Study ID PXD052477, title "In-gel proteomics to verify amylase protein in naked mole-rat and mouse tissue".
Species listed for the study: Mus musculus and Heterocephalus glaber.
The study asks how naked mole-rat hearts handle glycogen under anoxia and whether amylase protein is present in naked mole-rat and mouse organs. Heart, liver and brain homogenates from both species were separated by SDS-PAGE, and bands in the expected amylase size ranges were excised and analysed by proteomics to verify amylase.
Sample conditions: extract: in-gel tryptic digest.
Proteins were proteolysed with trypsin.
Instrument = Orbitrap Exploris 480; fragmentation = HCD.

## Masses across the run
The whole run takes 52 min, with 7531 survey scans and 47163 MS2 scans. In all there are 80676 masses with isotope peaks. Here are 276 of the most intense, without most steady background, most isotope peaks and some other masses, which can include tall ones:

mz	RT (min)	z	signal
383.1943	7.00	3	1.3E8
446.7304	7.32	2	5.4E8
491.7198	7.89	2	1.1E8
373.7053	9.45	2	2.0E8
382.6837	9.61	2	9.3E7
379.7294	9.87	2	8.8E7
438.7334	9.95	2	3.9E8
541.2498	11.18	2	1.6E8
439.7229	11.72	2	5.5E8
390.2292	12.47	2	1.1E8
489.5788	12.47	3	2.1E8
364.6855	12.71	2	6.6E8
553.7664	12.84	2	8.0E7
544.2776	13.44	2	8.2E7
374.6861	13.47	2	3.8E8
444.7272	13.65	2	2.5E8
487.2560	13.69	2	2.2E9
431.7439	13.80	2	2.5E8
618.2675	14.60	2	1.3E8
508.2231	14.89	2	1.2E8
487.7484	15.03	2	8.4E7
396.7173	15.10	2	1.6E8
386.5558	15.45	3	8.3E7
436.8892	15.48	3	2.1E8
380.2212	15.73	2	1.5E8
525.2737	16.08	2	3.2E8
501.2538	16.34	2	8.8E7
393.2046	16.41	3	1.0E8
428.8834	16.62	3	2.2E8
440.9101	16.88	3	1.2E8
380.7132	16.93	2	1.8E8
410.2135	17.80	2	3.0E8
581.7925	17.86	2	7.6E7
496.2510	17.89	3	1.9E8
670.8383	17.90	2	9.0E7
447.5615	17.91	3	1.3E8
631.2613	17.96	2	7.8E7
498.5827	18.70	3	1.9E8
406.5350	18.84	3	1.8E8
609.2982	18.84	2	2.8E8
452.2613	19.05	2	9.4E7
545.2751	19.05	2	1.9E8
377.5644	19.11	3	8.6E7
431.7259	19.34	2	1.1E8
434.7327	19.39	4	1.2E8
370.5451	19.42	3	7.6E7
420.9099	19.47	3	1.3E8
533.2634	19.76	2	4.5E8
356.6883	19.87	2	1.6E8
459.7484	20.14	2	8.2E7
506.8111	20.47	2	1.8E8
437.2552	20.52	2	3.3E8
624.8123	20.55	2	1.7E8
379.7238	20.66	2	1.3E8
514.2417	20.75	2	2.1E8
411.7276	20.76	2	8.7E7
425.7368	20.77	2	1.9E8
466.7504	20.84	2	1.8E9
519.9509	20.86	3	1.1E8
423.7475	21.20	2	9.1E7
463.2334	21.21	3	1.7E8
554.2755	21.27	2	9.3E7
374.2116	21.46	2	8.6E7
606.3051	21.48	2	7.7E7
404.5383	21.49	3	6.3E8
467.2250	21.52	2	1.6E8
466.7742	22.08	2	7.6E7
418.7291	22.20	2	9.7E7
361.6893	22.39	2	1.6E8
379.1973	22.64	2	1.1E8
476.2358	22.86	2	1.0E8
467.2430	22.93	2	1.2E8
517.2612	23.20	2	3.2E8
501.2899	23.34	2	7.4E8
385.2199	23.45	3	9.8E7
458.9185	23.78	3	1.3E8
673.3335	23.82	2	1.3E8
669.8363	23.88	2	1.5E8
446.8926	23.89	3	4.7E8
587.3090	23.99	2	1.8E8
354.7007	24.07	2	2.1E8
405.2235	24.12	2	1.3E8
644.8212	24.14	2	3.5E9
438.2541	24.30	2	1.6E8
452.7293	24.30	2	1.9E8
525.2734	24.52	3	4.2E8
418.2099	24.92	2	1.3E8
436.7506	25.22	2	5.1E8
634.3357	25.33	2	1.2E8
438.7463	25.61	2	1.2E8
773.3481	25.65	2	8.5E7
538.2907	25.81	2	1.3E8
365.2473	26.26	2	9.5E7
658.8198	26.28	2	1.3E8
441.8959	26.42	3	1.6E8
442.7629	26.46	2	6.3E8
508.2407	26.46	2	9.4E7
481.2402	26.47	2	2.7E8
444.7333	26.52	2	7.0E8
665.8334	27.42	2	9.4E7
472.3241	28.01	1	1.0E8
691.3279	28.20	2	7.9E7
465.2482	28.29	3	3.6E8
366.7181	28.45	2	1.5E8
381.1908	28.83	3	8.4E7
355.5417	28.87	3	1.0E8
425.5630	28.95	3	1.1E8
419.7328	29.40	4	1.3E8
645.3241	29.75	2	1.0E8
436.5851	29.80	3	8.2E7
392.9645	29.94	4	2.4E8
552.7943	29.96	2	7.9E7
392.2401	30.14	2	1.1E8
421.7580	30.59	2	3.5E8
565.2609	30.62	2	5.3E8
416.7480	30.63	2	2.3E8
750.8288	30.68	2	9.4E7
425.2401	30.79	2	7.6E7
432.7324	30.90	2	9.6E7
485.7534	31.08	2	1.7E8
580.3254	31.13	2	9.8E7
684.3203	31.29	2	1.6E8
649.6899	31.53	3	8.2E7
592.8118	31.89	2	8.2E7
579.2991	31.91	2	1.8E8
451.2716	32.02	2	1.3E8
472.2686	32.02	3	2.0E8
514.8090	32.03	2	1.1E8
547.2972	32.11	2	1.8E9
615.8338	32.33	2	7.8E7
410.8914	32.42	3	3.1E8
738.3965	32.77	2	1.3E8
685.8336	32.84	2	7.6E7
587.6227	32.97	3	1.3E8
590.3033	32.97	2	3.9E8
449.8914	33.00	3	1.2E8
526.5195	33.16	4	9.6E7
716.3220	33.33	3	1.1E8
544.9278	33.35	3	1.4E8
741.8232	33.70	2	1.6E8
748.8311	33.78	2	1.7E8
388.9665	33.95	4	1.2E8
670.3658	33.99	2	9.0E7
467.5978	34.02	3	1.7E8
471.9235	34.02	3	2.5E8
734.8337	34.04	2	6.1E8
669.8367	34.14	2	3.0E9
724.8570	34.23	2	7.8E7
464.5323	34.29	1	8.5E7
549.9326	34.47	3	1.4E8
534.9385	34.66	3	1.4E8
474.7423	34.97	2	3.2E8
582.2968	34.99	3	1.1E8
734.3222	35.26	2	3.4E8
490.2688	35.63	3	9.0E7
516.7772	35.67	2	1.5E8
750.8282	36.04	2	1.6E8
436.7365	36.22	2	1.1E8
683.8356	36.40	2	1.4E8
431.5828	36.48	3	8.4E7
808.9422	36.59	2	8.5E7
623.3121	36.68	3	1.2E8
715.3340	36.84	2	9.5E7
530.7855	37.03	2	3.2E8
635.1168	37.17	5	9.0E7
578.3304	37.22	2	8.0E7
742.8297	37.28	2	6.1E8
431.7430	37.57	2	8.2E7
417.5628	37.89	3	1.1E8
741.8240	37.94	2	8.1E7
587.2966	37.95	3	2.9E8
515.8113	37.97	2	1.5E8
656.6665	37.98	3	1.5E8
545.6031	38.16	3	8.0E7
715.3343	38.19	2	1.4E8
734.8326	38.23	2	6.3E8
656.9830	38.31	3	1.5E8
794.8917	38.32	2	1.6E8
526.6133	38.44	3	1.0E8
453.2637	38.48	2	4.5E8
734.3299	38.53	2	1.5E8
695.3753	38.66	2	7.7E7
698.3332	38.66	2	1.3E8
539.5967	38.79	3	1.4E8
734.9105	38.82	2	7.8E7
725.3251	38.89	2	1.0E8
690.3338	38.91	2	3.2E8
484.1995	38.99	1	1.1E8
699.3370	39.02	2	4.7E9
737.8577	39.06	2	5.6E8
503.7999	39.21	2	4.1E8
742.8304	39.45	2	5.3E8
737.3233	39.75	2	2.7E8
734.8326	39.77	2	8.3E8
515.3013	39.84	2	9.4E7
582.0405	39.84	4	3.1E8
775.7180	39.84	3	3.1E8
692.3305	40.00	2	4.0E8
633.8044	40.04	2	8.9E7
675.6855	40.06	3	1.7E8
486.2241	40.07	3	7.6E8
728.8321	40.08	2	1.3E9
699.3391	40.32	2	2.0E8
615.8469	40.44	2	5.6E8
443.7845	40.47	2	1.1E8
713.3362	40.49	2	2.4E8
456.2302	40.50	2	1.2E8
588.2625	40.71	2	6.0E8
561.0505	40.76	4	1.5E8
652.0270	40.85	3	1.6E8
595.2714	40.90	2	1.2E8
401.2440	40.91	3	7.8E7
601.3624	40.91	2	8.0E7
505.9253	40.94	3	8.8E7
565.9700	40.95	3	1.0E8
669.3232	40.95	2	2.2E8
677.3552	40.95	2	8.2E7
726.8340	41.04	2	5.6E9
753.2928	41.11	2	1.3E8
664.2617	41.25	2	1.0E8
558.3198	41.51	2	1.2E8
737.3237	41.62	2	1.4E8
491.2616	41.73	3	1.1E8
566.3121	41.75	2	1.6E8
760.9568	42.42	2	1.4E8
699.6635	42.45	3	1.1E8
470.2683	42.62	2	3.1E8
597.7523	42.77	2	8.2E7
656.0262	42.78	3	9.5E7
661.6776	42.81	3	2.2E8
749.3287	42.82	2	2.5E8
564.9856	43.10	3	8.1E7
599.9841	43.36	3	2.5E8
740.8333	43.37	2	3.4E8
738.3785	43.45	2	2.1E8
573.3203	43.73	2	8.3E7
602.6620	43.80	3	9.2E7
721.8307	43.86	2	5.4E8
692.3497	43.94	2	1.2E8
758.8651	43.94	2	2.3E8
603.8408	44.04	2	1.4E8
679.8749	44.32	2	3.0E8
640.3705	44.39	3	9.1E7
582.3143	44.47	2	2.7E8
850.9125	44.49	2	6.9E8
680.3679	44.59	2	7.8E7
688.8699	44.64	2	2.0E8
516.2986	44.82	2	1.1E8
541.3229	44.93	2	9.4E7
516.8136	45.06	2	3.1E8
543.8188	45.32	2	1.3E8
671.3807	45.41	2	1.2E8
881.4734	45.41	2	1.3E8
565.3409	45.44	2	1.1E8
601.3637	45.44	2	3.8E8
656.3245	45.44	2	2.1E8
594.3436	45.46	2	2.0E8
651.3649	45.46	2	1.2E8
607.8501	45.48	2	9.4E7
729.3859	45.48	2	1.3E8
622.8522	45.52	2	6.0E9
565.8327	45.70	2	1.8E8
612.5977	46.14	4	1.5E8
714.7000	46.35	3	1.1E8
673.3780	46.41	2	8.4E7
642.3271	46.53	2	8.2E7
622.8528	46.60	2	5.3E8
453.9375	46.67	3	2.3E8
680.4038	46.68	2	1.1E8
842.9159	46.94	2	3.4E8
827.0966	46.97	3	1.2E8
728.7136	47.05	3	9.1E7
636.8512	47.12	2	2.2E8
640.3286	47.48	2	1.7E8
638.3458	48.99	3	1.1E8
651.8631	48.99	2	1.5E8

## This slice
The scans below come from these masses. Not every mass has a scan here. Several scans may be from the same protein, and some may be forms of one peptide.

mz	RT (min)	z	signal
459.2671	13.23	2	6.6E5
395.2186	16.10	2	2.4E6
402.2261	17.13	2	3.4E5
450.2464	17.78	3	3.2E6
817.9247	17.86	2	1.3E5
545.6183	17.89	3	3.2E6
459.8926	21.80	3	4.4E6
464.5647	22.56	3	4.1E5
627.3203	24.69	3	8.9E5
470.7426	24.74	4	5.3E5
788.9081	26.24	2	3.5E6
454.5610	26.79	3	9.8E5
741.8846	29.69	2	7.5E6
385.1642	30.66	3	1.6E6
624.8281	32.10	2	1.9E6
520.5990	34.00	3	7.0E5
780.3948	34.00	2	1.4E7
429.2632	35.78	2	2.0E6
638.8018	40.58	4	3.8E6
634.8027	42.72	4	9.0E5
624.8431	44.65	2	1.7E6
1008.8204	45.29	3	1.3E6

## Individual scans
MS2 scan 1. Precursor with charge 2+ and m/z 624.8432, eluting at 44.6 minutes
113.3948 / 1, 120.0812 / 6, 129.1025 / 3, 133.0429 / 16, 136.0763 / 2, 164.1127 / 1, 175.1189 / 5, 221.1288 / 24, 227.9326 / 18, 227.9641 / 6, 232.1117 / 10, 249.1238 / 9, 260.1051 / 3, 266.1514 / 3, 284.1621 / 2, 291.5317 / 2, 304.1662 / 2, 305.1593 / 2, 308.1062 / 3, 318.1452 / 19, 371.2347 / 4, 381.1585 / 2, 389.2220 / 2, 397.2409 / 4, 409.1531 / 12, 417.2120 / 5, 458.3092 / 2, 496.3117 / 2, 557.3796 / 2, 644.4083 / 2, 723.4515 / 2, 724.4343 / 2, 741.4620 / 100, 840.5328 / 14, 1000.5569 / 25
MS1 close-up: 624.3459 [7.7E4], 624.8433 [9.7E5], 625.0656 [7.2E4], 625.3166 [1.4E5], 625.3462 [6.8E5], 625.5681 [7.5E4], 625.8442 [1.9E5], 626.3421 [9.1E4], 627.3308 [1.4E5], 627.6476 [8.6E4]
Rank 1: TFC(+57.02)VPSVIVAR
Reliability: 99%
Not ruled out: -
Peak identities: 175.1189 [y1+], 458.3092 [y4+], 557.3796 [y5+], 644.4083 [y6+], 741.4620 [y7+], 371.2347 [y7++], 840.5328 [y8+], 1000.5569 [y9+], 249.1238 [b2+], 409.1531 [b3+], 723.4515 [y7-H2O+], 724.4343 [y7-NH3+], 221.1288 [a2+], 381.1585 [a3+], 232.1117 [internal-C(+57.02)V-CO], 260.1051 [internal-C(+57.02)V], 266.1514 [internal-VPS-H2O], 284.1621 [internal-VPS], 308.1062 [internal-FC(+57.02)], 496.3117 [internal-PSVIV], 120.0812 [imm(F)], 133.0429 [imm(C(cam))]

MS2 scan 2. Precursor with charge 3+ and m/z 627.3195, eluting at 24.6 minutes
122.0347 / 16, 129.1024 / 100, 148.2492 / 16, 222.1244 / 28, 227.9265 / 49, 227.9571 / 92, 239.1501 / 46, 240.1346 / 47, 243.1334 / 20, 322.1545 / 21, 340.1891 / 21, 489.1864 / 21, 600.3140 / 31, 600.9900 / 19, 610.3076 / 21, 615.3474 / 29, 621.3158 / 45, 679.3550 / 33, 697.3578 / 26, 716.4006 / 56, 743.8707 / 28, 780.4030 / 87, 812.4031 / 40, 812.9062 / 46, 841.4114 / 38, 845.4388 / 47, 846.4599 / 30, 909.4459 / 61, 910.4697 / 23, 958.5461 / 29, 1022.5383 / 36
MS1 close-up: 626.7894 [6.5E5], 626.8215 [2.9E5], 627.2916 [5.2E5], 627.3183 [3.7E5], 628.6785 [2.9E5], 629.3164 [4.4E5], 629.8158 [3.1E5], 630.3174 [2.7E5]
Rank 1: QKTEEELLETTQKM(+15.99)R
Reliability: 99%
Not ruled out: -
Peak identities: 322.1545 [y2+], 679.3550 [y5+], 780.4030 [y6+], 909.4459 [y7+], 1022.5383 [y8+], 697.3578 [y11++], 812.4031 [y13++], 716.4006 [y6-CH4SO+], 239.1501 [b2-H2O+], 240.1346 [b2-NH3+], 621.3158 [prec-H2O+++], 489.1864 [internal-TEEE], 812.9062 [y13++ isotope]

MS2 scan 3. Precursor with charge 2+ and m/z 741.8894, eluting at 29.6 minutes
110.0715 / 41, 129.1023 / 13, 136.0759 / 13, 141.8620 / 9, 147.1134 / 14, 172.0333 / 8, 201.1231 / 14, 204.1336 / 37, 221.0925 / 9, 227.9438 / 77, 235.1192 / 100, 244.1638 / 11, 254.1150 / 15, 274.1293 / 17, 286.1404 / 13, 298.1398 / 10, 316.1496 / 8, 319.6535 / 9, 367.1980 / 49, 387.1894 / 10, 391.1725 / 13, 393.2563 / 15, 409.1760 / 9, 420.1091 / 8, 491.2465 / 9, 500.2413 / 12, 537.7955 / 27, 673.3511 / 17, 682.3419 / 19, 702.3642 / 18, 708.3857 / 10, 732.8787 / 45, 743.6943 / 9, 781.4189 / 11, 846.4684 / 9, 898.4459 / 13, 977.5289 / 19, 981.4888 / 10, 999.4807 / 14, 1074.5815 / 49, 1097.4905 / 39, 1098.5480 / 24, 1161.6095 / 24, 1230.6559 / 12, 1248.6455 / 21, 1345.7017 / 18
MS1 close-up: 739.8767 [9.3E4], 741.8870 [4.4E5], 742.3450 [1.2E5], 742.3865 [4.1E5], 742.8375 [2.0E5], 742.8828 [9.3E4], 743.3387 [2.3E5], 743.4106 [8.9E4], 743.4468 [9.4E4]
Rank 1: HPSSPPVVDTVYGK
Reliability: 90%
Not ruled out: -
Peak identities: 147.1134 [y1+], 204.1336 [y2+], 367.1980 [y3+], 682.3419 [y6+], 781.4189 [y7+], 977.5289 [y9+], 1074.5815 [y10+], 537.7955 [y10++], 1161.6095 [y11+], 1248.6455 [y12+], 1345.7017 [y13+], 673.3511 [y13++], 235.1192 [b2+], 702.3642 [b7+], 129.1023 [y1-H2O+], 391.1725 [b4-H2O+], 898.4459 [b9-H2O+], 999.4807 [b10-H2O+], 500.2413 [b10-H2O++], 1098.5480 [b11-H2O+], 732.8787 [prec-H2O++], 201.1231 [internal-TV], 221.0925 [internal-YG], 298.1398 [internal-VDT-H2O], 316.1496 [internal-VDT], 110.0715 [imm(H)], 136.0759 [imm(Y)]

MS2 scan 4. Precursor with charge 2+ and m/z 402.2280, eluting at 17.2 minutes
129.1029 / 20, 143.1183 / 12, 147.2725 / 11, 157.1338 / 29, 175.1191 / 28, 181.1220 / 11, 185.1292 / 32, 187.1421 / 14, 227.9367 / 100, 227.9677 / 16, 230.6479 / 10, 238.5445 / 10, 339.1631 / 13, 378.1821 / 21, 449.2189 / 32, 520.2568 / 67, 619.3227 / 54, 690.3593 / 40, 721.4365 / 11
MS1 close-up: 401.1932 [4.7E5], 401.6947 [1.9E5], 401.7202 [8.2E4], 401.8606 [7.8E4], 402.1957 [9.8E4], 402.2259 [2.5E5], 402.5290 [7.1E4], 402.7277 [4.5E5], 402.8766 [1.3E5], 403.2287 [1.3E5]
Rank 1: IAVAAGC(+71.04)K
Reliability: 75%
Not ruled out: -
Peak identities: 378.1821 [y3+], 449.2189 [y4+], 520.2568 [y5+], 619.3227 [y6+], 690.3593 [y7+], 185.1292 [b2+], 129.1029 [y1-H2O+], 157.1338 [a2+]

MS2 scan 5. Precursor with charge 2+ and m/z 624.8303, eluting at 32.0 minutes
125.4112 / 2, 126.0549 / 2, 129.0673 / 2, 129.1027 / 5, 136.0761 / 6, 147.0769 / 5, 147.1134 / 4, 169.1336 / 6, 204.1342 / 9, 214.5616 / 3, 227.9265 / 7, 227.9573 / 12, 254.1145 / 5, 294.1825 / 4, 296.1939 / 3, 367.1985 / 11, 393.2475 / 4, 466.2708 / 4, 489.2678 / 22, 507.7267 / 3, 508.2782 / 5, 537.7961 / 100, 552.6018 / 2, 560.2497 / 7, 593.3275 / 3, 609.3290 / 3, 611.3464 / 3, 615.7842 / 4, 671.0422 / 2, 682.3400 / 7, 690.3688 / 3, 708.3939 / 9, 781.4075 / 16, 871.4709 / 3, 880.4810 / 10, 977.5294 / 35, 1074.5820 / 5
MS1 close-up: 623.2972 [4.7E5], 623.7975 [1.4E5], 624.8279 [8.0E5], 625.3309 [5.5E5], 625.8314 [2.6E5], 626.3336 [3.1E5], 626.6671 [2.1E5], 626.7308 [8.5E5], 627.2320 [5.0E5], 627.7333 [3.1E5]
Relative to scan 3, the neutral mass is about 234.12 Da lighter. Recurring here: that scan's y1+, y2+, y3+, y7+, y9+, y10+ and y10++.
Rank 1: SSPPVVDTVYGK
Reliability: 99%
Not ruled out: -
Peak identities: 147.1134 [y1+], 204.1342 [y2+], 367.1985 [y3+], 466.2708 [y4+], 781.4075 [y7+], 880.4810 [y8+], 977.5294 [y9+], 489.2678 [y9++], 1074.5820 [y10+], 537.7961 [y10++], 682.3400 [b7+], 129.1027 [y1-H2O+], 254.1145 [b3-H2O+], 147.0769 [a2+], 294.1825 [internal-PPV], 393.2475 [internal-PPVV], 508.2782 [internal-PPVVD], 136.0761 [imm(Y)]

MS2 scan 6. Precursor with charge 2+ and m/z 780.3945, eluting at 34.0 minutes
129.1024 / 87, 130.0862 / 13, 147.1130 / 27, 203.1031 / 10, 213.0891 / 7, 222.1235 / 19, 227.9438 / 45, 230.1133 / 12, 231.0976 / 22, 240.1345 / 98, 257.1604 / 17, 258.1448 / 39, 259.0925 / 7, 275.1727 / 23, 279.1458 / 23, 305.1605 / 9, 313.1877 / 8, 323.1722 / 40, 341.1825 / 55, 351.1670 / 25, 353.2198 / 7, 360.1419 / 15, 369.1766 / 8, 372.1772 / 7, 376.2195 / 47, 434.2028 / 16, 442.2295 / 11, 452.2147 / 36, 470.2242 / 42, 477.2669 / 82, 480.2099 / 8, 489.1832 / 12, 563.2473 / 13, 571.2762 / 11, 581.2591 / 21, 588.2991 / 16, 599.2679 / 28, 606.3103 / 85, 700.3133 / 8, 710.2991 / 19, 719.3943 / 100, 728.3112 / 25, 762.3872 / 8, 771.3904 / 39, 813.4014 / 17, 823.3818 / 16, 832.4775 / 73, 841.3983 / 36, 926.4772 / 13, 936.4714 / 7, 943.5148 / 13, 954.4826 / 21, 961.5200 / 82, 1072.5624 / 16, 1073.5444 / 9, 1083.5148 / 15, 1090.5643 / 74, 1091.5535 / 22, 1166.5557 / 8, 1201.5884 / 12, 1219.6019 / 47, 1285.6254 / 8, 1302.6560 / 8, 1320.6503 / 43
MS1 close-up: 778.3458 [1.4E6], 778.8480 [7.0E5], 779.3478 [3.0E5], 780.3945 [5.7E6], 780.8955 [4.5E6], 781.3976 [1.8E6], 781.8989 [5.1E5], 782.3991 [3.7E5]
Rank 1: (-17.03)-QKTEEELLETTQK
Reliability: 99%
Not ruled out: -
Peak identities: 147.1130 [y1+], 275.1727 [y2+], 376.2195 [y3+], 477.2669 [y4+], 606.3103 [y5+], 719.3943 [y6+], 832.4775 [y7+], 961.5200 [y8+], 1090.5643 [y9+], 1219.6019 [y10+], 1320.6503 [y11+], 240.1345 [b2+], 341.1825 [b3+], 470.2242 [b4+], 599.2679 [b5+], 728.3112 [b6+], 841.3983 [b7+], 954.4826 [b8+], 1083.5148 [b9+], 1285.6254 [b11+], 129.1024 [y1-H2O+], 130.0862 [y1-NH3+], 257.1604 [y2-H2O+], 258.1448 [y2-NH3+], 588.2991 [y5-H2O+], 943.5148 [y8-H2O+], 1072.5624 [y9-H2O+], 1073.5444 [y9-NH3+], 1201.5884 [y10-H2O+], 222.1235 [b2-H2O+], 323.1722 [b3-H2O+], 452.2147 [b4-H2O+], 581.2591 [b5-H2O+], 710.2991 [b6-H2O+], 823.3818 [b7-H2O+], 936.4714 [b8-H2O+], 1166.5557 [b10-H2O+], 313.1877 [a3+], 442.2295 [a4+], 571.2762 [a5+], 700.3133 [a6+], 813.4014 [a7+], 771.3904 [prec-H2O++], 203.1031 [internal-TT], 213.0891 [internal-TE-H2O], 230.1133 [internal-TQ], 231.0976 [internal-TE], 259.0925 [internal-EE], 360.1419 [internal-TEE], 372.1772 [internal-EEL], 489.1832 [internal-TEEE]

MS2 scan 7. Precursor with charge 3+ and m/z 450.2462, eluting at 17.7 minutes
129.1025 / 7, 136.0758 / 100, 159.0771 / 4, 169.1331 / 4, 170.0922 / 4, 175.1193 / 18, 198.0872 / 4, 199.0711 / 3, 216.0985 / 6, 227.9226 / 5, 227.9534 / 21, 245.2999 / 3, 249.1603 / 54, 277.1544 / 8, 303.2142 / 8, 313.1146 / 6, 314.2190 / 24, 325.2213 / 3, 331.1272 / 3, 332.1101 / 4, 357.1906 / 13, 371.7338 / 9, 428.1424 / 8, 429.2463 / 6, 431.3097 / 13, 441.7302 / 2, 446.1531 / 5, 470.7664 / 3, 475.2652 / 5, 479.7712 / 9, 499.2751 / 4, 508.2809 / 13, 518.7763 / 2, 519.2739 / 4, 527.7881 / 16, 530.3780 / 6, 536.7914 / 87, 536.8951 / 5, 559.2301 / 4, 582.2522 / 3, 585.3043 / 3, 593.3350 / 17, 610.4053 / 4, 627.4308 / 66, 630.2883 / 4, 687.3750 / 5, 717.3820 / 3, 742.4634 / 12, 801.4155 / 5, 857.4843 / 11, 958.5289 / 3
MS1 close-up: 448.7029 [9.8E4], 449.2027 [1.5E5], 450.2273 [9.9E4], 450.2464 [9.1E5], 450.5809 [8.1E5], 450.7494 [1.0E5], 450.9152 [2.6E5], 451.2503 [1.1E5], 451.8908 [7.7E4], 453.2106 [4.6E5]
Rank 1: YLGGTDDPVKKR
Reliability: 99%
Not ruled out: -
Peak identities: 175.1193 [y1+], 303.2142 [y2+], 431.3097 [y3+], 530.3780 [y4+], 627.4308 [y5+], 314.2190 [y5++], 742.4634 [y6+], 371.7338 [y6++], 857.4843 [y7+], 429.2463 [y7++], 958.5289 [y8+], 479.7712 [y8++], 508.2809 [y9++], 536.7914 [y10++], 593.3350 [y11++], 277.1544 [b2+], 610.4053 [y5-NH3+], 470.7664 [y8-H2O++], 499.2751 [y9-H2O++], 527.7881 [y10-H2O++], 249.1603 [a2+], 159.0771 [internal-GT], 198.0872 [internal-GGT-H2O], 216.0985 [internal-GGT], 325.2213 [internal-PVK], 331.1272 [internal-GGTD], 332.1101 [internal-TDD], 136.0758 [imm(Y)]

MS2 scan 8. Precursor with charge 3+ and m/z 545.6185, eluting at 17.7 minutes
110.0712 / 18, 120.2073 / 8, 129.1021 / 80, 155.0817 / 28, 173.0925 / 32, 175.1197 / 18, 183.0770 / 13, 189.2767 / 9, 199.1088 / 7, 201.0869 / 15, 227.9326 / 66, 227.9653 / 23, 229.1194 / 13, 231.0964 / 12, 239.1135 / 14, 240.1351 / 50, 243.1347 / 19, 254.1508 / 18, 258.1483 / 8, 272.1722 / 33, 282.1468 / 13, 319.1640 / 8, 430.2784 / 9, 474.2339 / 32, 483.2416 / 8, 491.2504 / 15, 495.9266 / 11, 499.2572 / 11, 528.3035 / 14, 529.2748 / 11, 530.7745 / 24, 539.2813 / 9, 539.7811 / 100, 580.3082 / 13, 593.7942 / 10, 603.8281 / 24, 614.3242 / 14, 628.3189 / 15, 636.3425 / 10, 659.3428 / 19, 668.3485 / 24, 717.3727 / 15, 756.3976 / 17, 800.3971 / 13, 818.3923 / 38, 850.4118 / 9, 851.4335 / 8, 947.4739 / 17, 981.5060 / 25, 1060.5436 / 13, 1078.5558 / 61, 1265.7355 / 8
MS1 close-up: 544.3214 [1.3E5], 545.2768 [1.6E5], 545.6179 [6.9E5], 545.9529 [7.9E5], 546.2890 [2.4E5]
Rank 1: EAVEKPPQKEHTEL
Reliability: 99%
Not ruled out: -
Peak identities: 499.2572 [y4+], 756.3976 [y6+], 981.5060 [y8+], 491.2504 [y8++], 1078.5558 [y9+], 539.7811 [y9++], 603.8281 [y10++], 668.3485 [y11++], 201.0869 [b2+], 243.1347 [y2-H2O+], 1060.5436 [y9-H2O+], 530.7745 [y9-H2O++], 659.3428 [y11-H2O++], 183.0770 [b2-H2O+], 282.1468 [b3-H2O+], 539.2813 [b5-H2O+], 636.3425 [b6-H2O+], 319.1640 [b6-NH3++], 628.3189 [b11-H2O++], 173.0925 [a2+], 229.1194 [internal-VE], 231.0964 [internal-TE], 239.1135 [internal-HT], 580.3082 [internal-PPQKE], 717.3727 [internal-PPQKEH], 110.0712 [imm(H)]

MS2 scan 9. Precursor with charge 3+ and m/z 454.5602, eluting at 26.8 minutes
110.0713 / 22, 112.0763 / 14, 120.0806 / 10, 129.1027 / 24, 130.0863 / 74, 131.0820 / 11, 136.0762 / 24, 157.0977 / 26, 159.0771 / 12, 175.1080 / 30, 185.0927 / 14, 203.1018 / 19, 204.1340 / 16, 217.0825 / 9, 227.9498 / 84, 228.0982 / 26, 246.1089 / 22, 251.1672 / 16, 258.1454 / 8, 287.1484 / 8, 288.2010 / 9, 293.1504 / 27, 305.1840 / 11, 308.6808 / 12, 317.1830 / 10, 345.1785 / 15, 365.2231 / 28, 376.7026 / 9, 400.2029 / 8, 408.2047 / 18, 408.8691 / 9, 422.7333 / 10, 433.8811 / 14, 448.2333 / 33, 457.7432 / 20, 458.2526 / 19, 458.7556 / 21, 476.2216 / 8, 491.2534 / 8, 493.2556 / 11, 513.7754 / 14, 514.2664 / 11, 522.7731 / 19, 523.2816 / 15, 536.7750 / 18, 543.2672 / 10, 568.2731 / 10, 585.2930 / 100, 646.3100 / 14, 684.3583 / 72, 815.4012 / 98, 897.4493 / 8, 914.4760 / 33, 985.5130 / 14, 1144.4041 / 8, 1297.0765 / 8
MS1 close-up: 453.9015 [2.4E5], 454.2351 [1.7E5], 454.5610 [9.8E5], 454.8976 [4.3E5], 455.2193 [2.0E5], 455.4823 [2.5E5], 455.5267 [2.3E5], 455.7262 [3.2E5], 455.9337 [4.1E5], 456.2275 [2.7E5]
Rank 1: TTSSAVMVHC(+57.02)LR
Reliability: 99%
Not ruled out: -
Peak identities: 288.2010 [y2+], 448.2333 [y3+], 585.2930 [y4+], 293.1504 [y4++], 684.3583 [y5+], 815.4012 [y6+], 408.2047 [y6++], 914.4760 [y7+], 457.7432 [y7++], 985.5130 [y8+], 493.2556 [y8++], 536.7750 [y9++], 203.1018 [b2+], 568.2731 [y4-NH3+], 897.4493 [y7-NH3+], 185.0927 [b2-H2O+], 175.1080 [a2+], 131.0820 [internal-SA-CO], 159.0771 [internal-SA], 228.0982 [internal-SSA-H2O], 246.1089 [internal-SSA], 258.1454 [internal-SAV], 345.1785 [internal-SSAV], 110.0713 [imm(H)]

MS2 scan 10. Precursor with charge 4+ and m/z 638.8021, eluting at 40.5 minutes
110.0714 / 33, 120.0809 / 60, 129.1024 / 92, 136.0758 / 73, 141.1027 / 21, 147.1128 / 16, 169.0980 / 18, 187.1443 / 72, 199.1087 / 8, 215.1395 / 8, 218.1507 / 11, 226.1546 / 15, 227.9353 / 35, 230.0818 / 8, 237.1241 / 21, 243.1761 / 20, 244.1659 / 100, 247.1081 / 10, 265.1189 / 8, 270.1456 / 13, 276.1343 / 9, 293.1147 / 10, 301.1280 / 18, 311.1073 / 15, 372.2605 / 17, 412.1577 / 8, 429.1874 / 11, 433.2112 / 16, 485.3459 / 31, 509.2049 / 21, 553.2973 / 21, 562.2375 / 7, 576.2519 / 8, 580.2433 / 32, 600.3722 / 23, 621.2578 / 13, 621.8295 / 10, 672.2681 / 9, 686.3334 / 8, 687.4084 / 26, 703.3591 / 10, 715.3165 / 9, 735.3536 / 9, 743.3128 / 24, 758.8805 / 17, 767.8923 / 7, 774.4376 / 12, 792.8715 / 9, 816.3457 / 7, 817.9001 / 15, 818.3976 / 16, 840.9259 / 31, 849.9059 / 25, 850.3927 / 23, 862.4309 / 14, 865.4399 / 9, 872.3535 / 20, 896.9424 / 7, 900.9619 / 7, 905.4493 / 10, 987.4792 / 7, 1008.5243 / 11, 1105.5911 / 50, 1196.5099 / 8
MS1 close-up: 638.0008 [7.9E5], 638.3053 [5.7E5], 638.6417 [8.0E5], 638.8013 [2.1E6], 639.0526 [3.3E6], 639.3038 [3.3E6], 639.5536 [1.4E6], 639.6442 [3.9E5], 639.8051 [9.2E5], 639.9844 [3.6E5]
Rank 1: APTYM(+15.99)YEFQYHPSFSSDLKPK
Reliability: 99%
Not ruled out: -
Peak identities: 147.1128 [y1+], 244.1659 [y2+], 372.2605 [y3+], 485.3459 [y4+], 243.1761 [y4++], 600.3722 [y5+], 687.4084 [y6+], 774.4376 [y7+], 1008.5243 [y9+], 1105.5911 [y10+], 553.2973 [y10++], 621.8295 [y11++], 703.3591 [y12++], 840.9259 [y14++], 905.4493 [y15++], 169.0980 [b2+], 270.1456 [b3+], 433.2112 [b4+], 580.2433 [b5+], 743.3128 [b6+], 872.3535 [b7+], 816.3457 [b13++], 129.1024 [y1-H2O+], 226.1546 [y2-H2O+], 758.8805 [y13-NH3++], 896.9424 [y15-NH3++], 562.2375 [b5-H2O+], 141.1027 [a2+], 715.3165 [a6+], 199.1087 [internal-PT], 237.1241 [internal-TY-CO], 247.1081 [internal-TY-H2O], 265.1189 [internal-TY], 276.1343 [internal-FQ], 293.1147 [internal-YE], 301.1280 [internal-YH], 311.1073 [internal-YM(+15.99)], 412.1577 [internal-TYM(+15.99)], 429.1874 [internal-QYH], 509.2049 [internal-PTYM(+15.99)], 672.2681 [internal-PTYM(+15.99)Y], 110.0714 [imm(H)], 120.0809 [imm(F)], 136.0758 [imm(Y)]

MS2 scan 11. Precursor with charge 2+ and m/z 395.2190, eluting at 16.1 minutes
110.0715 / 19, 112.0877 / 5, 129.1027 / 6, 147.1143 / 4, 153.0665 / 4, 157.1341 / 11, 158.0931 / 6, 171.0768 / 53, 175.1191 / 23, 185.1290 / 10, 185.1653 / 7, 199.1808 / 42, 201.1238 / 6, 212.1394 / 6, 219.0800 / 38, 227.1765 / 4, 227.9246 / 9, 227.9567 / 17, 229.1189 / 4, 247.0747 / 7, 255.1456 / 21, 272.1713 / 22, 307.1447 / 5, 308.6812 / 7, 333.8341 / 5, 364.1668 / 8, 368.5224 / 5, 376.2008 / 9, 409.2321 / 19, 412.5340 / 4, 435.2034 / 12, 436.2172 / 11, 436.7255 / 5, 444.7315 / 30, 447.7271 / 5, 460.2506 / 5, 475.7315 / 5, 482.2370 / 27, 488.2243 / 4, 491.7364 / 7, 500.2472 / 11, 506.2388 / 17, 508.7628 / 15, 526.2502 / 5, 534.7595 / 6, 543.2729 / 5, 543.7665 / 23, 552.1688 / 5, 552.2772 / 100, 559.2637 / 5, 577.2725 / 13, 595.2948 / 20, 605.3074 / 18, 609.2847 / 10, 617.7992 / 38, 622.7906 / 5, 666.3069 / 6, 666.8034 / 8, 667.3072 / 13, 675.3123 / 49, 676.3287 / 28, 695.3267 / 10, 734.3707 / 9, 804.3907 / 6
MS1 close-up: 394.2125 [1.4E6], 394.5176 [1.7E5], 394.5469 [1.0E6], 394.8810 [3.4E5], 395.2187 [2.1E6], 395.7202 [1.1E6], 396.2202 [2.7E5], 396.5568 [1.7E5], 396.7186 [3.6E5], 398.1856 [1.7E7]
Rank 1: IAVAAGC(+57.02)K
Reliability: 90%
Not ruled out: -
Peak identities: 147.1143 [y1+], 307.1447 [y2+], 364.1668 [y3+], 435.2034 [y4+], 506.2388 [y5+], 605.3074 [y6+], 185.1290 [b2+], 129.1027 [y1-H2O+], 157.1341 [a2+]

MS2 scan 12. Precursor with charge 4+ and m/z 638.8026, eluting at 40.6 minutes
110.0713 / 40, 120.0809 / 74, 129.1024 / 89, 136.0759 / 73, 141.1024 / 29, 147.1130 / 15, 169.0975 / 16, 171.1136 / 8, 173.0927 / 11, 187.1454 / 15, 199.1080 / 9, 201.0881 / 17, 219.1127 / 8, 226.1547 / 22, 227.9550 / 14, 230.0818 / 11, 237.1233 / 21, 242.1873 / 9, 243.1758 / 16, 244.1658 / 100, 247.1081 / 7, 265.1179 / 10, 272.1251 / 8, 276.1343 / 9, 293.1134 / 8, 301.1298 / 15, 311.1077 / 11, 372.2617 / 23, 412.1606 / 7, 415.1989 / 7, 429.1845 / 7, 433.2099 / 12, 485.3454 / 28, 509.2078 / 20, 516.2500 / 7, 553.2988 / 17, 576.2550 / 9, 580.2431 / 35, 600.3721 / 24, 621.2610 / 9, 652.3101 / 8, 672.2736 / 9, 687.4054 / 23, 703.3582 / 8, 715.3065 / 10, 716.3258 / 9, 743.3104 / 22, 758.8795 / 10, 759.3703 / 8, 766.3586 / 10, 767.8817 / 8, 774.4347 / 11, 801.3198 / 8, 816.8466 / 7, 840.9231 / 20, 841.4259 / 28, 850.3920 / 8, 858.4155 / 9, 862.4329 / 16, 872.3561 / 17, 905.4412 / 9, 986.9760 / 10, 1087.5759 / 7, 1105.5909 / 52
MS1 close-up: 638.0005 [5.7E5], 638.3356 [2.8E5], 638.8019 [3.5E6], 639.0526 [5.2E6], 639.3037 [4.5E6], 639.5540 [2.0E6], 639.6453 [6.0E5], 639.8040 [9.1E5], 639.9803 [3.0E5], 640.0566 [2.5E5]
The same precursor as scan 10 and at about the same time. The peaks in common include scan 10's y5+, y6+, y7+, y10+, y10++, y12++, y14++ and y15++.
Rank 1: APTYM(+15.99)YEFQYHPSFSSDLKPK
Reliability: 99%
Not ruled out: -
Peak identities: 147.1130 [y1+], 244.1658 [y2+], 372.2617 [y3+], 485.3454 [y4+], 243.1758 [y4++], 600.3721 [y5+], 687.4054 [y6+], 774.4347 [y7+], 1105.5909 [y10+], 553.2988 [y10++], 703.3582 [y12++], 840.9231 [y14++], 905.4412 [y15++], 986.9760 [y16++], 169.0975 [b2+], 433.2099 [b4+], 580.2431 [b5+], 743.3104 [b6+], 872.3561 [b7+], 129.1024 [y1-H2O+], 226.1547 [y2-H2O+], 1087.5759 [y10-H2O+], 758.8795 [y13-NH3++], 415.1989 [b4-H2O+], 516.2500 [b5-CH4SO+], 141.1024 [a2+], 171.1136 [internal-PT-CO], 199.1080 [internal-PT], 237.1233 [internal-TY-CO], 242.1873 [internal-LK], 247.1081 [internal-TY-H2O], 265.1179 [internal-TY], 276.1343 [internal-FQ], 293.1134 [internal-YE], 301.1298 [internal-YH], 311.1077 [internal-YM(+15.99)], 509.2078 [internal-PTYM(+15.99)], 576.2550 [internal-FQYH], 672.2736 [internal-PTYM(+15.99)Y], 110.0713 [imm(H)], 120.0809 [imm(F)], 136.0759 [imm(Y)], 841.4259 [y14++ isotope]

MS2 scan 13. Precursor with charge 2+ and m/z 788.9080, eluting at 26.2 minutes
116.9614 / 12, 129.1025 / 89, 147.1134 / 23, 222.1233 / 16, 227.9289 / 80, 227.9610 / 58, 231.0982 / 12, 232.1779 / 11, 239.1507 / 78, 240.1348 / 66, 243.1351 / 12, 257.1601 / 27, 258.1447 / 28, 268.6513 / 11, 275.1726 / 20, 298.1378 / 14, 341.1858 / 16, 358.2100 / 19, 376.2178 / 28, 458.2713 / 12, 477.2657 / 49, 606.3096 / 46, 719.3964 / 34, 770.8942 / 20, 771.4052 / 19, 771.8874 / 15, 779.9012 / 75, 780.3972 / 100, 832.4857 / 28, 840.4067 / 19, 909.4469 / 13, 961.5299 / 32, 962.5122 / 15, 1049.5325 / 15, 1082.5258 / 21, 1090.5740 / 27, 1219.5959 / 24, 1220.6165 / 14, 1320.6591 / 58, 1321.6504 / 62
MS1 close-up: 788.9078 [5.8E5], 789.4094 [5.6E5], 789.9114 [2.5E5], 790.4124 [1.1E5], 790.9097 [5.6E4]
Compared with scan 6, the neutral mass is about 17.03 Da heavier. Recurring here: that scan's y4+, y5+, y6+, y7+, y8+, y9+, y10+ and y11+. Moved by the same mass: scan 6's b2+ to 257.1601, b3+ to 358.2100.
Rank 1: QKTEEELLETTQK
Reliability: 99%
Not ruled out: -
Peak identities: 147.1134 [y1+], 275.1726 [y2+], 376.2178 [y3+], 477.2657 [y4+], 606.3096 [y5+], 719.3964 [y6+], 832.4857 [y7+], 961.5299 [y8+], 1090.5740 [y9+], 1219.5959 [y10+], 1320.6591 [y11+], 257.1601 [b2+], 358.2100 [b3+], 129.1025 [y1-H2O+], 258.1447 [y2-NH3+], 239.1507 [b2-H2O+], 240.1348 [b2-NH3+], 341.1858 [b3-NH3+], 840.4067 [b7-H2O+], 1082.5258 [b9-H2O+], 779.9012 [prec-H2O++], 780.3972 [prec-NH3++], 231.0982 [internal-TE], 243.1351 [internal-EL]

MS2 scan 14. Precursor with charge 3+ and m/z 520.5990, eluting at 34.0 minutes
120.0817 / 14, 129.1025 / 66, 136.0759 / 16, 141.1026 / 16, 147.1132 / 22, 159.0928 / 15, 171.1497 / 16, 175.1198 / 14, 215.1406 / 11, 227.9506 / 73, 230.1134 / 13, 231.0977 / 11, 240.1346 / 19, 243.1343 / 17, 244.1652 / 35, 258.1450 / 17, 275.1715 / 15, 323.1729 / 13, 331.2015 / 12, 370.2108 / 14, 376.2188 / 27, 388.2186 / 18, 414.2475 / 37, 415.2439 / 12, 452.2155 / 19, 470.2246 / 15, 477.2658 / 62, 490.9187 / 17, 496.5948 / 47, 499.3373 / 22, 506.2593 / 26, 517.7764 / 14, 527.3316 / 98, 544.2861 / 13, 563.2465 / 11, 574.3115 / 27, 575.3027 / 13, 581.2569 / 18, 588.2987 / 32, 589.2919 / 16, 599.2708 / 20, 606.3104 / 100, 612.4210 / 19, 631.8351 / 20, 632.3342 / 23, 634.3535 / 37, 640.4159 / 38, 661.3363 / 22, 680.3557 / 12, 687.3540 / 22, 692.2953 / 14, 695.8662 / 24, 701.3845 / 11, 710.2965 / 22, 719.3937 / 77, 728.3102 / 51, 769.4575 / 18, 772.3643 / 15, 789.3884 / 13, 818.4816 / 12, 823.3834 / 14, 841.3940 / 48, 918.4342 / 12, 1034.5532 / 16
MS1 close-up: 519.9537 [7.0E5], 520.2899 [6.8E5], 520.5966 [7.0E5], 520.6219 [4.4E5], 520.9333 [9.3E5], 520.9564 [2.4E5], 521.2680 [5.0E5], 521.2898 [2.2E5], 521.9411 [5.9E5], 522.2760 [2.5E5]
The same neutral mass as scan 6, in a different charge state and at about the same time. Shared peaks include that scan's b6+, b7+, y1+, y2+, y3+, y4+, y5+ and y6+.
Rank 1: (-17.03)-QKTEEELLETTQK
Reliability: 99%
Not ruled out: -
Peak identities: 147.1132 [y1+], 275.1715 [y2+], 376.2188 [y3+], 477.2658 [y4+], 606.3104 [y5+], 719.3937 [y6+], 240.1346 [b2+], 470.2246 [b4+], 599.2708 [b5+], 728.3102 [b6+], 841.3940 [b7+], 129.1025 [y1-H2O+], 258.1450 [y2-NH3+], 588.2987 [y5-H2O+], 701.3845 [y6-H2O+], 323.1729 [b3-H2O+], 452.2155 [b4-H2O+], 581.2569 [b5-H2O+], 710.2965 [b6-H2O+], 823.3834 [b7-H2O+]

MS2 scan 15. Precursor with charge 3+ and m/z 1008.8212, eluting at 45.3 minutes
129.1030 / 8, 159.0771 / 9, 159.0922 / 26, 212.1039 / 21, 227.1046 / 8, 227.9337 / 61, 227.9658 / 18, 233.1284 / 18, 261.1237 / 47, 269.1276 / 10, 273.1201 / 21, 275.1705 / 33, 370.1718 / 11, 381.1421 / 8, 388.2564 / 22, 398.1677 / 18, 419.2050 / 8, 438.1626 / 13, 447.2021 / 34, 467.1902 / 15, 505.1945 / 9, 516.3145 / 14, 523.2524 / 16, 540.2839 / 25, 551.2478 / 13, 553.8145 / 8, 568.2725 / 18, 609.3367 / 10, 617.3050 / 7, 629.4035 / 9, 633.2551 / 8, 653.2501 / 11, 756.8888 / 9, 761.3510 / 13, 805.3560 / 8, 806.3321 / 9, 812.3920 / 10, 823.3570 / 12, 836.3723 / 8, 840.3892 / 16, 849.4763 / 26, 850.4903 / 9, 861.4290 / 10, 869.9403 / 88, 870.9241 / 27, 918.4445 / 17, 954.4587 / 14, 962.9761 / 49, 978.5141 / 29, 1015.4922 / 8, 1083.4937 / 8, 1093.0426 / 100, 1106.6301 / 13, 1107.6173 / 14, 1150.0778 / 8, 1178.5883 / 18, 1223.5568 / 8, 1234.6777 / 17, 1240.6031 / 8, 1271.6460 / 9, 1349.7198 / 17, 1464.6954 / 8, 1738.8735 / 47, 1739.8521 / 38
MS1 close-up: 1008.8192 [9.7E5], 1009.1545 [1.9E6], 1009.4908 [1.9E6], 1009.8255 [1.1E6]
Rank 1: TGNPNGEGLPYWPEYDQKEGYLQIGAK
Reliability: 99%
Not ruled out: -
Peak identities: 275.1705 [y3+], 388.2564 [y4+], 516.3145 [y5+], 629.4035 [y6+], 849.4763 [y8+], 978.5141 [y9+], 1106.6301 [y10+], 553.8145 [y10++], 1234.6777 [y11+], 1349.7198 [y12+], 756.8888 [y13++], 1738.8735 [y15+], 869.9403 [y15++], 962.9761 [y16++], 1093.0426 [y18++], 159.0771 [b2+], 273.1201 [b3+], 370.1718 [b4+], 840.3892 [b9+], 129.1030 [y1-H2O+], 609.3367 [y11-NH3++], 812.3920 [y14-H2O++], 861.4290 [y15-NH3++], 954.4587 [y16-NH3++], 467.1902 [b5-NH3+], 653.2501 [b7-NH3+], 823.3570 [b9-NH3+], 1083.4937 [b11-NH3+], 212.1039 [internal-NP], 227.1046 [internal-PE], 233.1284 [internal-PY-CO], 261.1237 [internal-PY], 269.1276 [internal-GNP], 398.1677 [internal-PNGE], 447.2021 [internal-PYW], 505.1945 [internal-PEYD], 568.2725 [internal-PNGEGL], 633.2551 [internal-PEYDQ], 761.3510 [internal-PEYDQK], 159.0922 [imm(W)]

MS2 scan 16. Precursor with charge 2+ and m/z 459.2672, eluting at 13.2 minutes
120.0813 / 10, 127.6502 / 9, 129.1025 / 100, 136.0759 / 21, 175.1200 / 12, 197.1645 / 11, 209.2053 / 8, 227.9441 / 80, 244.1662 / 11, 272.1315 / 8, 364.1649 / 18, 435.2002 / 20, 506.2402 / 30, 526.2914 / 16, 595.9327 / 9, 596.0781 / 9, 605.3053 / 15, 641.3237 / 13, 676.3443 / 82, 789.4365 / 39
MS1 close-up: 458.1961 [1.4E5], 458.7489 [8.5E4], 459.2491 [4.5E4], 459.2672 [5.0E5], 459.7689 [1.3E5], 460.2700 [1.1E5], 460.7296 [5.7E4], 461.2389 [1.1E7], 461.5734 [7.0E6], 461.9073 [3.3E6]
Relative to scan 11, the neutral mass is about 128.10 Da heavier. Recurring here: that scan's y3+, y4+, y5+ and y6+.
Rank 1: KIAVAAGC(+57.02)K
Reliability: 99%
Not ruled out: -
Peak identities: 364.1649 [y3+], 435.2002 [y4+], 506.2402 [y5+], 605.3053 [y6+], 676.3443 [y7+], 789.4365 [y8+], 129.1025 [y1-H2O+]

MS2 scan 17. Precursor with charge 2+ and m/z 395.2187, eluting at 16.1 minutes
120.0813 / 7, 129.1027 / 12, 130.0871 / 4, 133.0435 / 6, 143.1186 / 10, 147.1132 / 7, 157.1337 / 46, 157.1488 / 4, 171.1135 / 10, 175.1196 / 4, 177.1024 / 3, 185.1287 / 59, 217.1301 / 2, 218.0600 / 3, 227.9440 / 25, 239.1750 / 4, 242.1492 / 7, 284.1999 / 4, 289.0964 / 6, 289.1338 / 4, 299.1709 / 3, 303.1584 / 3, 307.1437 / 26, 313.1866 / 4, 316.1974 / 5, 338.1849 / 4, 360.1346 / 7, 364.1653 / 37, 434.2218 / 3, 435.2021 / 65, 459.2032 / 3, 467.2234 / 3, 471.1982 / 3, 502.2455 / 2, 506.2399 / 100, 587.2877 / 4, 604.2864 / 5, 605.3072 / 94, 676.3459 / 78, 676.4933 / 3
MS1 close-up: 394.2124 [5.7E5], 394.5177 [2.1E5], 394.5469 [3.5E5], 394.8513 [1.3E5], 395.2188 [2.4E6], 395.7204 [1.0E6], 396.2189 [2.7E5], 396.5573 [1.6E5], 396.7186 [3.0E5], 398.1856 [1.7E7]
The same precursor as scan 11 and at about the same time. Shared peaks include that scan's b2+, y1+, y2+, y3+, y4+, y5+ and y6+.
Rank 1: IAVAAGC(+57.02)K
Reliability: 99%
Not ruled out: -
Peak identities: 147.1132 [y1+], 307.1437 [y2+], 364.1653 [y3+], 435.2021 [y4+], 506.2399 [y5+], 605.3072 [y6+], 303.1584 [y6++], 676.3459 [y7+], 185.1287 [b2+], 284.1999 [b3+], 129.1027 [y1-H2O+], 130.0871 [y1-NH3+], 289.1338 [y2-H2O+], 157.1337 [a2+], 143.1186 [internal-AV-CO], 171.1135 [internal-AV], 218.0600 [internal-GC(+57.02)], 242.1492 [internal-AVA], 289.0964 [internal-AGC(+57.02)], 299.1709 [internal-VAAG], 313.1866 [internal-AVAA], 360.1346 [internal-AAGC(+57.02)], 133.0435 [imm(C(cam))]

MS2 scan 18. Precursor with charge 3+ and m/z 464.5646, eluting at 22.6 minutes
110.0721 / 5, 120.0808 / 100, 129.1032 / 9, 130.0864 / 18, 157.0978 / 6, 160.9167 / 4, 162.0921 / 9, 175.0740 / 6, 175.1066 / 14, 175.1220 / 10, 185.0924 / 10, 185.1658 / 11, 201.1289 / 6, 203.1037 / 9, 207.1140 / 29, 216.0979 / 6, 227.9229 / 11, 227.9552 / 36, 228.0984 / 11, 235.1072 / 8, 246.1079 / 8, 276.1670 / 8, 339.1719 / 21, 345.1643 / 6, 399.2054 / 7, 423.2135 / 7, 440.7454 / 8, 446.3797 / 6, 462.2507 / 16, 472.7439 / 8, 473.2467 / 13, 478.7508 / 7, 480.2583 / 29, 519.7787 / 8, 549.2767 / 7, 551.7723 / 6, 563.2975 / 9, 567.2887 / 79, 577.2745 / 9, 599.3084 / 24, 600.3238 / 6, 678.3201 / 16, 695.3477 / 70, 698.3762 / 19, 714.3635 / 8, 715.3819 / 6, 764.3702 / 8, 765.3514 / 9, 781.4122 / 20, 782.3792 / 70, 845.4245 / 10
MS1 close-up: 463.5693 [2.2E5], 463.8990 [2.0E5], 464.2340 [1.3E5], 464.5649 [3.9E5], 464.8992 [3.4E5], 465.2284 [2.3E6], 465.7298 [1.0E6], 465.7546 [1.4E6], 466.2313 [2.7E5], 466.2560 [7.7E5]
Compared with scan 9, the neutral mass is about 30.01 Da heavier. Recurring here: that scan's b2+. Moved by the same mass, divided by the ion's charge: scan 9's y6+ to 845.4245, y6++ to 423.2135, y7++ to 472.7439, y9++ to 551.7723.
Rank 1: TTSSAVM(+15.99)VHC(+57.02)LR(+14.02)
Reliability: 80%
Not ruled out: -
Peak identities: 462.2507 [y3+], 599.3084 [y4+], 698.3762 [y5+], 845.4245 [y6+], 423.2135 [y6++], 472.7439 [y7++], 551.7723 [y9++], 203.1037 [b2+], 781.4122 [y6-CH4SO+], 440.7454 [y7-CH4SO++], 519.7787 [y9-CH4SO++], 185.0924 [b2-H2O+], 175.1066 [a2+], 110.0721 [imm(H)]

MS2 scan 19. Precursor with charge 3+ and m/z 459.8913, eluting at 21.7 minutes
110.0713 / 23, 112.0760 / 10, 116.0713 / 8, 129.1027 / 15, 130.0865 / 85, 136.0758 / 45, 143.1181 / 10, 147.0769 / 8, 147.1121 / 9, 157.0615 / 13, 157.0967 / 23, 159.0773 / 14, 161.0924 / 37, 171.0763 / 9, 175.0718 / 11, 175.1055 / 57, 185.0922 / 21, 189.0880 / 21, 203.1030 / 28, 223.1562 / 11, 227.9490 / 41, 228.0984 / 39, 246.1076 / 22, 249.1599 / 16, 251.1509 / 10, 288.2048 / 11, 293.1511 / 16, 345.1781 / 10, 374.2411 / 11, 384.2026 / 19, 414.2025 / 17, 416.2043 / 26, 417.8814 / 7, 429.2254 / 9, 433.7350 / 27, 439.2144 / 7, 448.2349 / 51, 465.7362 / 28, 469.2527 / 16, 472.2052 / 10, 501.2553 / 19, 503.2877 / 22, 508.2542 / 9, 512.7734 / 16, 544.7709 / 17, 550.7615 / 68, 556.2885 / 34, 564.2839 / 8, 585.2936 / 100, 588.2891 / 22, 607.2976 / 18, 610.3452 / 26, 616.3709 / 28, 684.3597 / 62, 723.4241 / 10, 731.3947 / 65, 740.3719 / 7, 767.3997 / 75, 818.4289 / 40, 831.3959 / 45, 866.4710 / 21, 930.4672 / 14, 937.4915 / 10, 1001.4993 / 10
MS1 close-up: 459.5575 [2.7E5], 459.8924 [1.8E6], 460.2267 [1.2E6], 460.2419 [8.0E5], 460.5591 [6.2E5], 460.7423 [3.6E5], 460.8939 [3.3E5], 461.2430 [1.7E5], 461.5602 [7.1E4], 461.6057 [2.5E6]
Against scan 9, this peptide measures about 15.99 Da heavier. Recurring here: scan 9's b2+, y2+, y3+, y4+, y4++ and y5+. Moved by the same mass, divided by the ion's charge: scan 9's y6+ to 831.3959, y6++ to 416.2043, y7+ to 930.4672, y7++ to 465.7362, y8+ to 1001.4993.
Rank 1: TTSSAVM(+15.99)VHC(+57.02)LR
Reliability: 99%
Not ruled out: -
Peak identities: 288.2048 [y2+], 448.2349 [y3+], 585.2936 [y4+], 293.1511 [y4++], 684.3597 [y5+], 831.3959 [y6+], 416.2043 [y6++], 930.4672 [y7+], 465.7362 [y7++], 1001.4993 [y8+], 501.2553 [y8++], 544.7709 [y9++], 588.2891 [y10++], 203.1030 [b2+], 767.3997 [y6-CH4SO+], 384.2026 [y6-CH4SO++], 866.4710 [y7-CH4SO+], 433.7350 [y7-CH4SO++], 469.2527 [y8-CH4SO++], 512.7734 [y9-CH4SO++], 556.2885 [y10-CH4SO++], 185.0922 [b2-H2O+], 175.1055 [a2+], 228.0984 [internal-SSA-H2O], 246.1076 [internal-SSA], 345.1781 [internal-SSAV], 110.0713 [imm(H)]

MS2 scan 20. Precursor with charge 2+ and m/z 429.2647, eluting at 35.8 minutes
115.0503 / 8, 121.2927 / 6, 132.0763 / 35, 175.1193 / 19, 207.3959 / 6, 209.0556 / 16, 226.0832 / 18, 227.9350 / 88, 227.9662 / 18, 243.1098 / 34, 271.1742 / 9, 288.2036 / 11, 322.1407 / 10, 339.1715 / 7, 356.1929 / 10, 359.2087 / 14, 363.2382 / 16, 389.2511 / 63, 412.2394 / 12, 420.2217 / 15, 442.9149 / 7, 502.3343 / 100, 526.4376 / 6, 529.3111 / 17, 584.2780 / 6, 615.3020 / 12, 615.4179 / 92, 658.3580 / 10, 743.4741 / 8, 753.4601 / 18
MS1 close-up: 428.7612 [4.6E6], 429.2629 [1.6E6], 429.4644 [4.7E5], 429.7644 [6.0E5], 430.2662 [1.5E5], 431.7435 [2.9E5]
Rank 1: NQLLTLR
Reliability: 99%
Not ruled out: -
Peak identities: 175.1193 [y1+], 288.2036 [y2+], 389.2511 [y3+], 502.3343 [y4+], 615.4179 [y5+], 743.4741 [y6+], 243.1098 [b2+], 356.1929 [b3+], 271.1742 [y2-NH3+], 363.2382 [y6-H2O++], 226.0832 [b2-NH3+]

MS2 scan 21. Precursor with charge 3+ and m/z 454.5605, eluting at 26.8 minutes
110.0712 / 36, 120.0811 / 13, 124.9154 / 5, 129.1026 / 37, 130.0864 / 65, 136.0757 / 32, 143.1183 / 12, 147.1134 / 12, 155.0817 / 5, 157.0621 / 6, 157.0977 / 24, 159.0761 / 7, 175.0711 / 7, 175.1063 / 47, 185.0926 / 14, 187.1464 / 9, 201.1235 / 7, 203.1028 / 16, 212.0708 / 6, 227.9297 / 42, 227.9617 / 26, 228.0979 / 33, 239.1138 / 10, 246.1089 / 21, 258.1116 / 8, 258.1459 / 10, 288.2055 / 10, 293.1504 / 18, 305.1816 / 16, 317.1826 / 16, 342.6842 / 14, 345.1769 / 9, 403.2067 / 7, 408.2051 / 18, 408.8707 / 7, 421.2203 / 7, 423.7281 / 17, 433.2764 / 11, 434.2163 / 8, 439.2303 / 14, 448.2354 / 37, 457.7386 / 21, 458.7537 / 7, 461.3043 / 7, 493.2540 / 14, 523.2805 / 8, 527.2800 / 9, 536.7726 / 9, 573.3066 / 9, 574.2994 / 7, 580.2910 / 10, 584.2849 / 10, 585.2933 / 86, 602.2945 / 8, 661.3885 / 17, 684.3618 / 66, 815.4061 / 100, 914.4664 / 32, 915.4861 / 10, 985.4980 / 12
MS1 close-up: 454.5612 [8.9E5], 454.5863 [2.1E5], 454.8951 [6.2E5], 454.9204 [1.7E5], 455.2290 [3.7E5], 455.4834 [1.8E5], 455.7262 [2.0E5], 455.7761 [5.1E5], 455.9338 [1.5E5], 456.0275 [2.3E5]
The same precursor as scan 9 and at about the same time. Shared peaks include that scan's y5+, y6+, y6++, y7+, y7++, y8+, y8++ and y9++.
Rank 1: TTSSAVMVHC(+57.02)LR
Reliability: 99%
Not ruled out: -
Peak identities: 288.2055 [y2+], 448.2354 [y3+], 585.2933 [y4+], 293.1504 [y4++], 684.3618 [y5+], 342.6842 [y5++], 815.4061 [y6+], 408.2051 [y6++], 914.4664 [y7+], 457.7386 [y7++], 985.4980 [y8+], 493.2540 [y8++], 536.7726 [y9++], 580.2910 [y10++], 203.1028 [b2+], 185.0926 [b2-H2O+], 175.1063 [a2+], 157.0621 [internal-SS-H2O], 159.0761 [internal-SA], 175.0711 [internal-SS], 228.0979 [internal-SSA-H2O], 246.1089 [internal-SSA], 258.1459 [internal-SAV], 345.1769 [internal-SSAV], 110.0712 [imm(H)]

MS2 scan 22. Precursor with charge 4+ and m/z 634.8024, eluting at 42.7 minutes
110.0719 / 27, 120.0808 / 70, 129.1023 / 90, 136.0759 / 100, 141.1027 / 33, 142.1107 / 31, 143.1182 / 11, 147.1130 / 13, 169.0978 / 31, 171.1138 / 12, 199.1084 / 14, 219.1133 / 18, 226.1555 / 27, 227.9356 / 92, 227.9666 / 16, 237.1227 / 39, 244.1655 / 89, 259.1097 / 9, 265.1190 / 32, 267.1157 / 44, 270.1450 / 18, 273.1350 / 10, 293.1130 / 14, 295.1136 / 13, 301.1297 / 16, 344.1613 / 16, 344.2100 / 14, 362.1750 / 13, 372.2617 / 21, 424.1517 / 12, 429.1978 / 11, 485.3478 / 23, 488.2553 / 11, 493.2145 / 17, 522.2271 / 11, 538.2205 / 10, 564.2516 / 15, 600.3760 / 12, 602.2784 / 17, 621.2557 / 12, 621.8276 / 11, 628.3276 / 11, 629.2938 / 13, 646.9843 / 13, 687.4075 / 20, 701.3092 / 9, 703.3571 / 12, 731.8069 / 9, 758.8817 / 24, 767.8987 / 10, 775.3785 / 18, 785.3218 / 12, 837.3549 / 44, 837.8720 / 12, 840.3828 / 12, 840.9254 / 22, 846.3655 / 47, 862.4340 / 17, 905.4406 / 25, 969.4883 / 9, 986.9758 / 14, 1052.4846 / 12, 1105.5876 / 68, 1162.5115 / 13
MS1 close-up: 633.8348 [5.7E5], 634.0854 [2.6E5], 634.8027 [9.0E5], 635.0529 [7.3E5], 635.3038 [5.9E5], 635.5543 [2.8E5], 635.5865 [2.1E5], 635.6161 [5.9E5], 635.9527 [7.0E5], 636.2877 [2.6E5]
Compared with scan 10, the neutral mass is about 16.00 Da lighter. Recurring here: scan 10's y4+, y5+, y6+, y10+, y11++, y12++, y14++ and y15++. Shifted by that mass: that scan's b5+ to 564.2516.
Rank 1: APTYMYEFQYHPSFSSDLKPK
Reliability: 99%
Not ruled out: -
Peak identities: 147.1130 [y1+], 244.1655 [y2+], 372.2617 [y3+], 485.3478 [y4+], 600.3760 [y5+], 687.4075 [y6+], 344.2100 [y6++], 1105.5876 [y10+], 621.8276 [y11++], 703.3571 [y12++], 840.9254 [y14++], 905.4406 [y15++], 986.9758 [y16++], 1052.4846 [y17++], 169.0978 [b2+], 270.1450 [b3+], 564.2516 [b5+], 129.1023 [y1-H2O+], 226.1555 [y2-H2O+], 758.8817 [y13-NH3++], 141.1027 [a2+], 171.1138 [internal-PT-CO], 199.1084 [internal-PT], 237.1227 [internal-TY-CO], 265.1190 [internal-TY], 267.1157 [internal-YM-CO], 273.1350 [internal-YH-CO], 293.1130 [internal-YE], 295.1136 [internal-YM], 301.1297 [internal-YH], 424.1517 [internal-MYE], 493.2145 [internal-PTYM], 621.2557 [internal-PSFSSD], 785.3218 [internal-PTYMYE], 110.0719 [imm(H)], 120.0808 [imm(F)], 136.0759 [imm(Y)]

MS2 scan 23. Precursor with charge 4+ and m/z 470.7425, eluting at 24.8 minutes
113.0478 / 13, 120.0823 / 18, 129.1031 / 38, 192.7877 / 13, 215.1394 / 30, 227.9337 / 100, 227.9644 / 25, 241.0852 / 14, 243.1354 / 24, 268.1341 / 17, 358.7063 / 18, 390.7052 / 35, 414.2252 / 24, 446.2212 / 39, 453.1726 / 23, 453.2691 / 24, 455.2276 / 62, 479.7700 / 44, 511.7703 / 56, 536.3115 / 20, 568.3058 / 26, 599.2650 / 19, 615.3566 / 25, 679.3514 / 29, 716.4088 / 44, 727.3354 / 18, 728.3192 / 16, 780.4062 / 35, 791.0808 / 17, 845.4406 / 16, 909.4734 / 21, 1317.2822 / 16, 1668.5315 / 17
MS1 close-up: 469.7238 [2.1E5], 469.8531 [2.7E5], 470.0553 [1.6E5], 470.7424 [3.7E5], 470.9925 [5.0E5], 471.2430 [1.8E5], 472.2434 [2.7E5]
Rank 1: QKTEEELLETTQKM(+15.99)R
Reliability: 90%
Not ruled out: -
Peak identities: 679.3514 [y5+], 780.4062 [y6+], 390.7052 [y6++], 455.2276 [y7++], 511.7703 [y8++], 568.3058 [y9++], 615.3566 [y5-CH4SO+], 716.4088 [y6-CH4SO+], 358.7063 [y6-CH4SO++], 446.2212 [y7-H2O++], 479.7700 [y8-CH4SO++], 536.3115 [y9-CH4SO++], 599.2650 [b5-NH3+], 727.3354 [b6-H2O+], 728.3192 [b6-NH3+]

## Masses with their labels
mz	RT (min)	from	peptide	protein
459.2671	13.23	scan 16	KIAVAAGC(+57.02)K	CES1
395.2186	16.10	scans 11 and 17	IAVAAGC(+57.02)K	CES1
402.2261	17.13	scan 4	IAVAAGC(+71.04)K (uncertain)	CES1, if the peptide is right
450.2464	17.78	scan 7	YLGGTDDPVKKR	a variant or close relative of CES1
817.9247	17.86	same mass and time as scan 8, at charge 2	EAVEKPPQKEHTEL	a variant or close relative of CES1
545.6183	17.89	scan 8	EAVEKPPQKEHTEL	a variant or close relative of CES1
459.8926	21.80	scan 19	TTSSAVM(+15.99)VHC(+57.02)LR	CES1
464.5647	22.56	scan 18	TTSSAVM(+15.99)VHC(+57.02)LR(+14.02) (uncertain)	CES1, if the peptide is right
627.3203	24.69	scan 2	QKTEEELLETTQKM(+15.99)R	CES1
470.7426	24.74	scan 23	QKTEEELLETTQKM(+15.99)R	CES1
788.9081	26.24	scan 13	QKTEEELLETTQK	CES1
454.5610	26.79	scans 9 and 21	TTSSAVMVHC(+57.02)LR	CES1
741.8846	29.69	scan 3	HPSSPPVVDTVYGK	CES1
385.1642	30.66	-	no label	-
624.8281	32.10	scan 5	SSPPVVDTVYGK	CES1
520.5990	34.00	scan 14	(-17.03)-QKTEEELLETTQK	CES1
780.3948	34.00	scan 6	(-17.03)-QKTEEELLETTQK	CES1
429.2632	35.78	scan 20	NQLLTLR	TBCE
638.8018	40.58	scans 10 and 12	APTYM(+15.99)YEFQYHPSFSSDLKPK	a variant or close relative of CES1
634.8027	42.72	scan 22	APTYMYEFQYHPSFSSDLKPK	a variant or close relative of CES1
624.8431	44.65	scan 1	TFC(+57.02)VPSVIVAR	a variant or close relative of CES1
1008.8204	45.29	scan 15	TGNPNGEGLPYWPEYDQKEGYLQIGAK	a variant or close relative of CES1

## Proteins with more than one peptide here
- Scans 1, 2, 3, 5, 6, 7, 8, 9, 10, 11, 12, 13, 14, 15, 16, 17, 19, 21, 22 and 23: 12 peptides of Carboxylic ester hydrolase (CES1, A0A0P6J660, Heterocephalus glaber) or of its close relatives. Scans 4 and 18 may belong here too.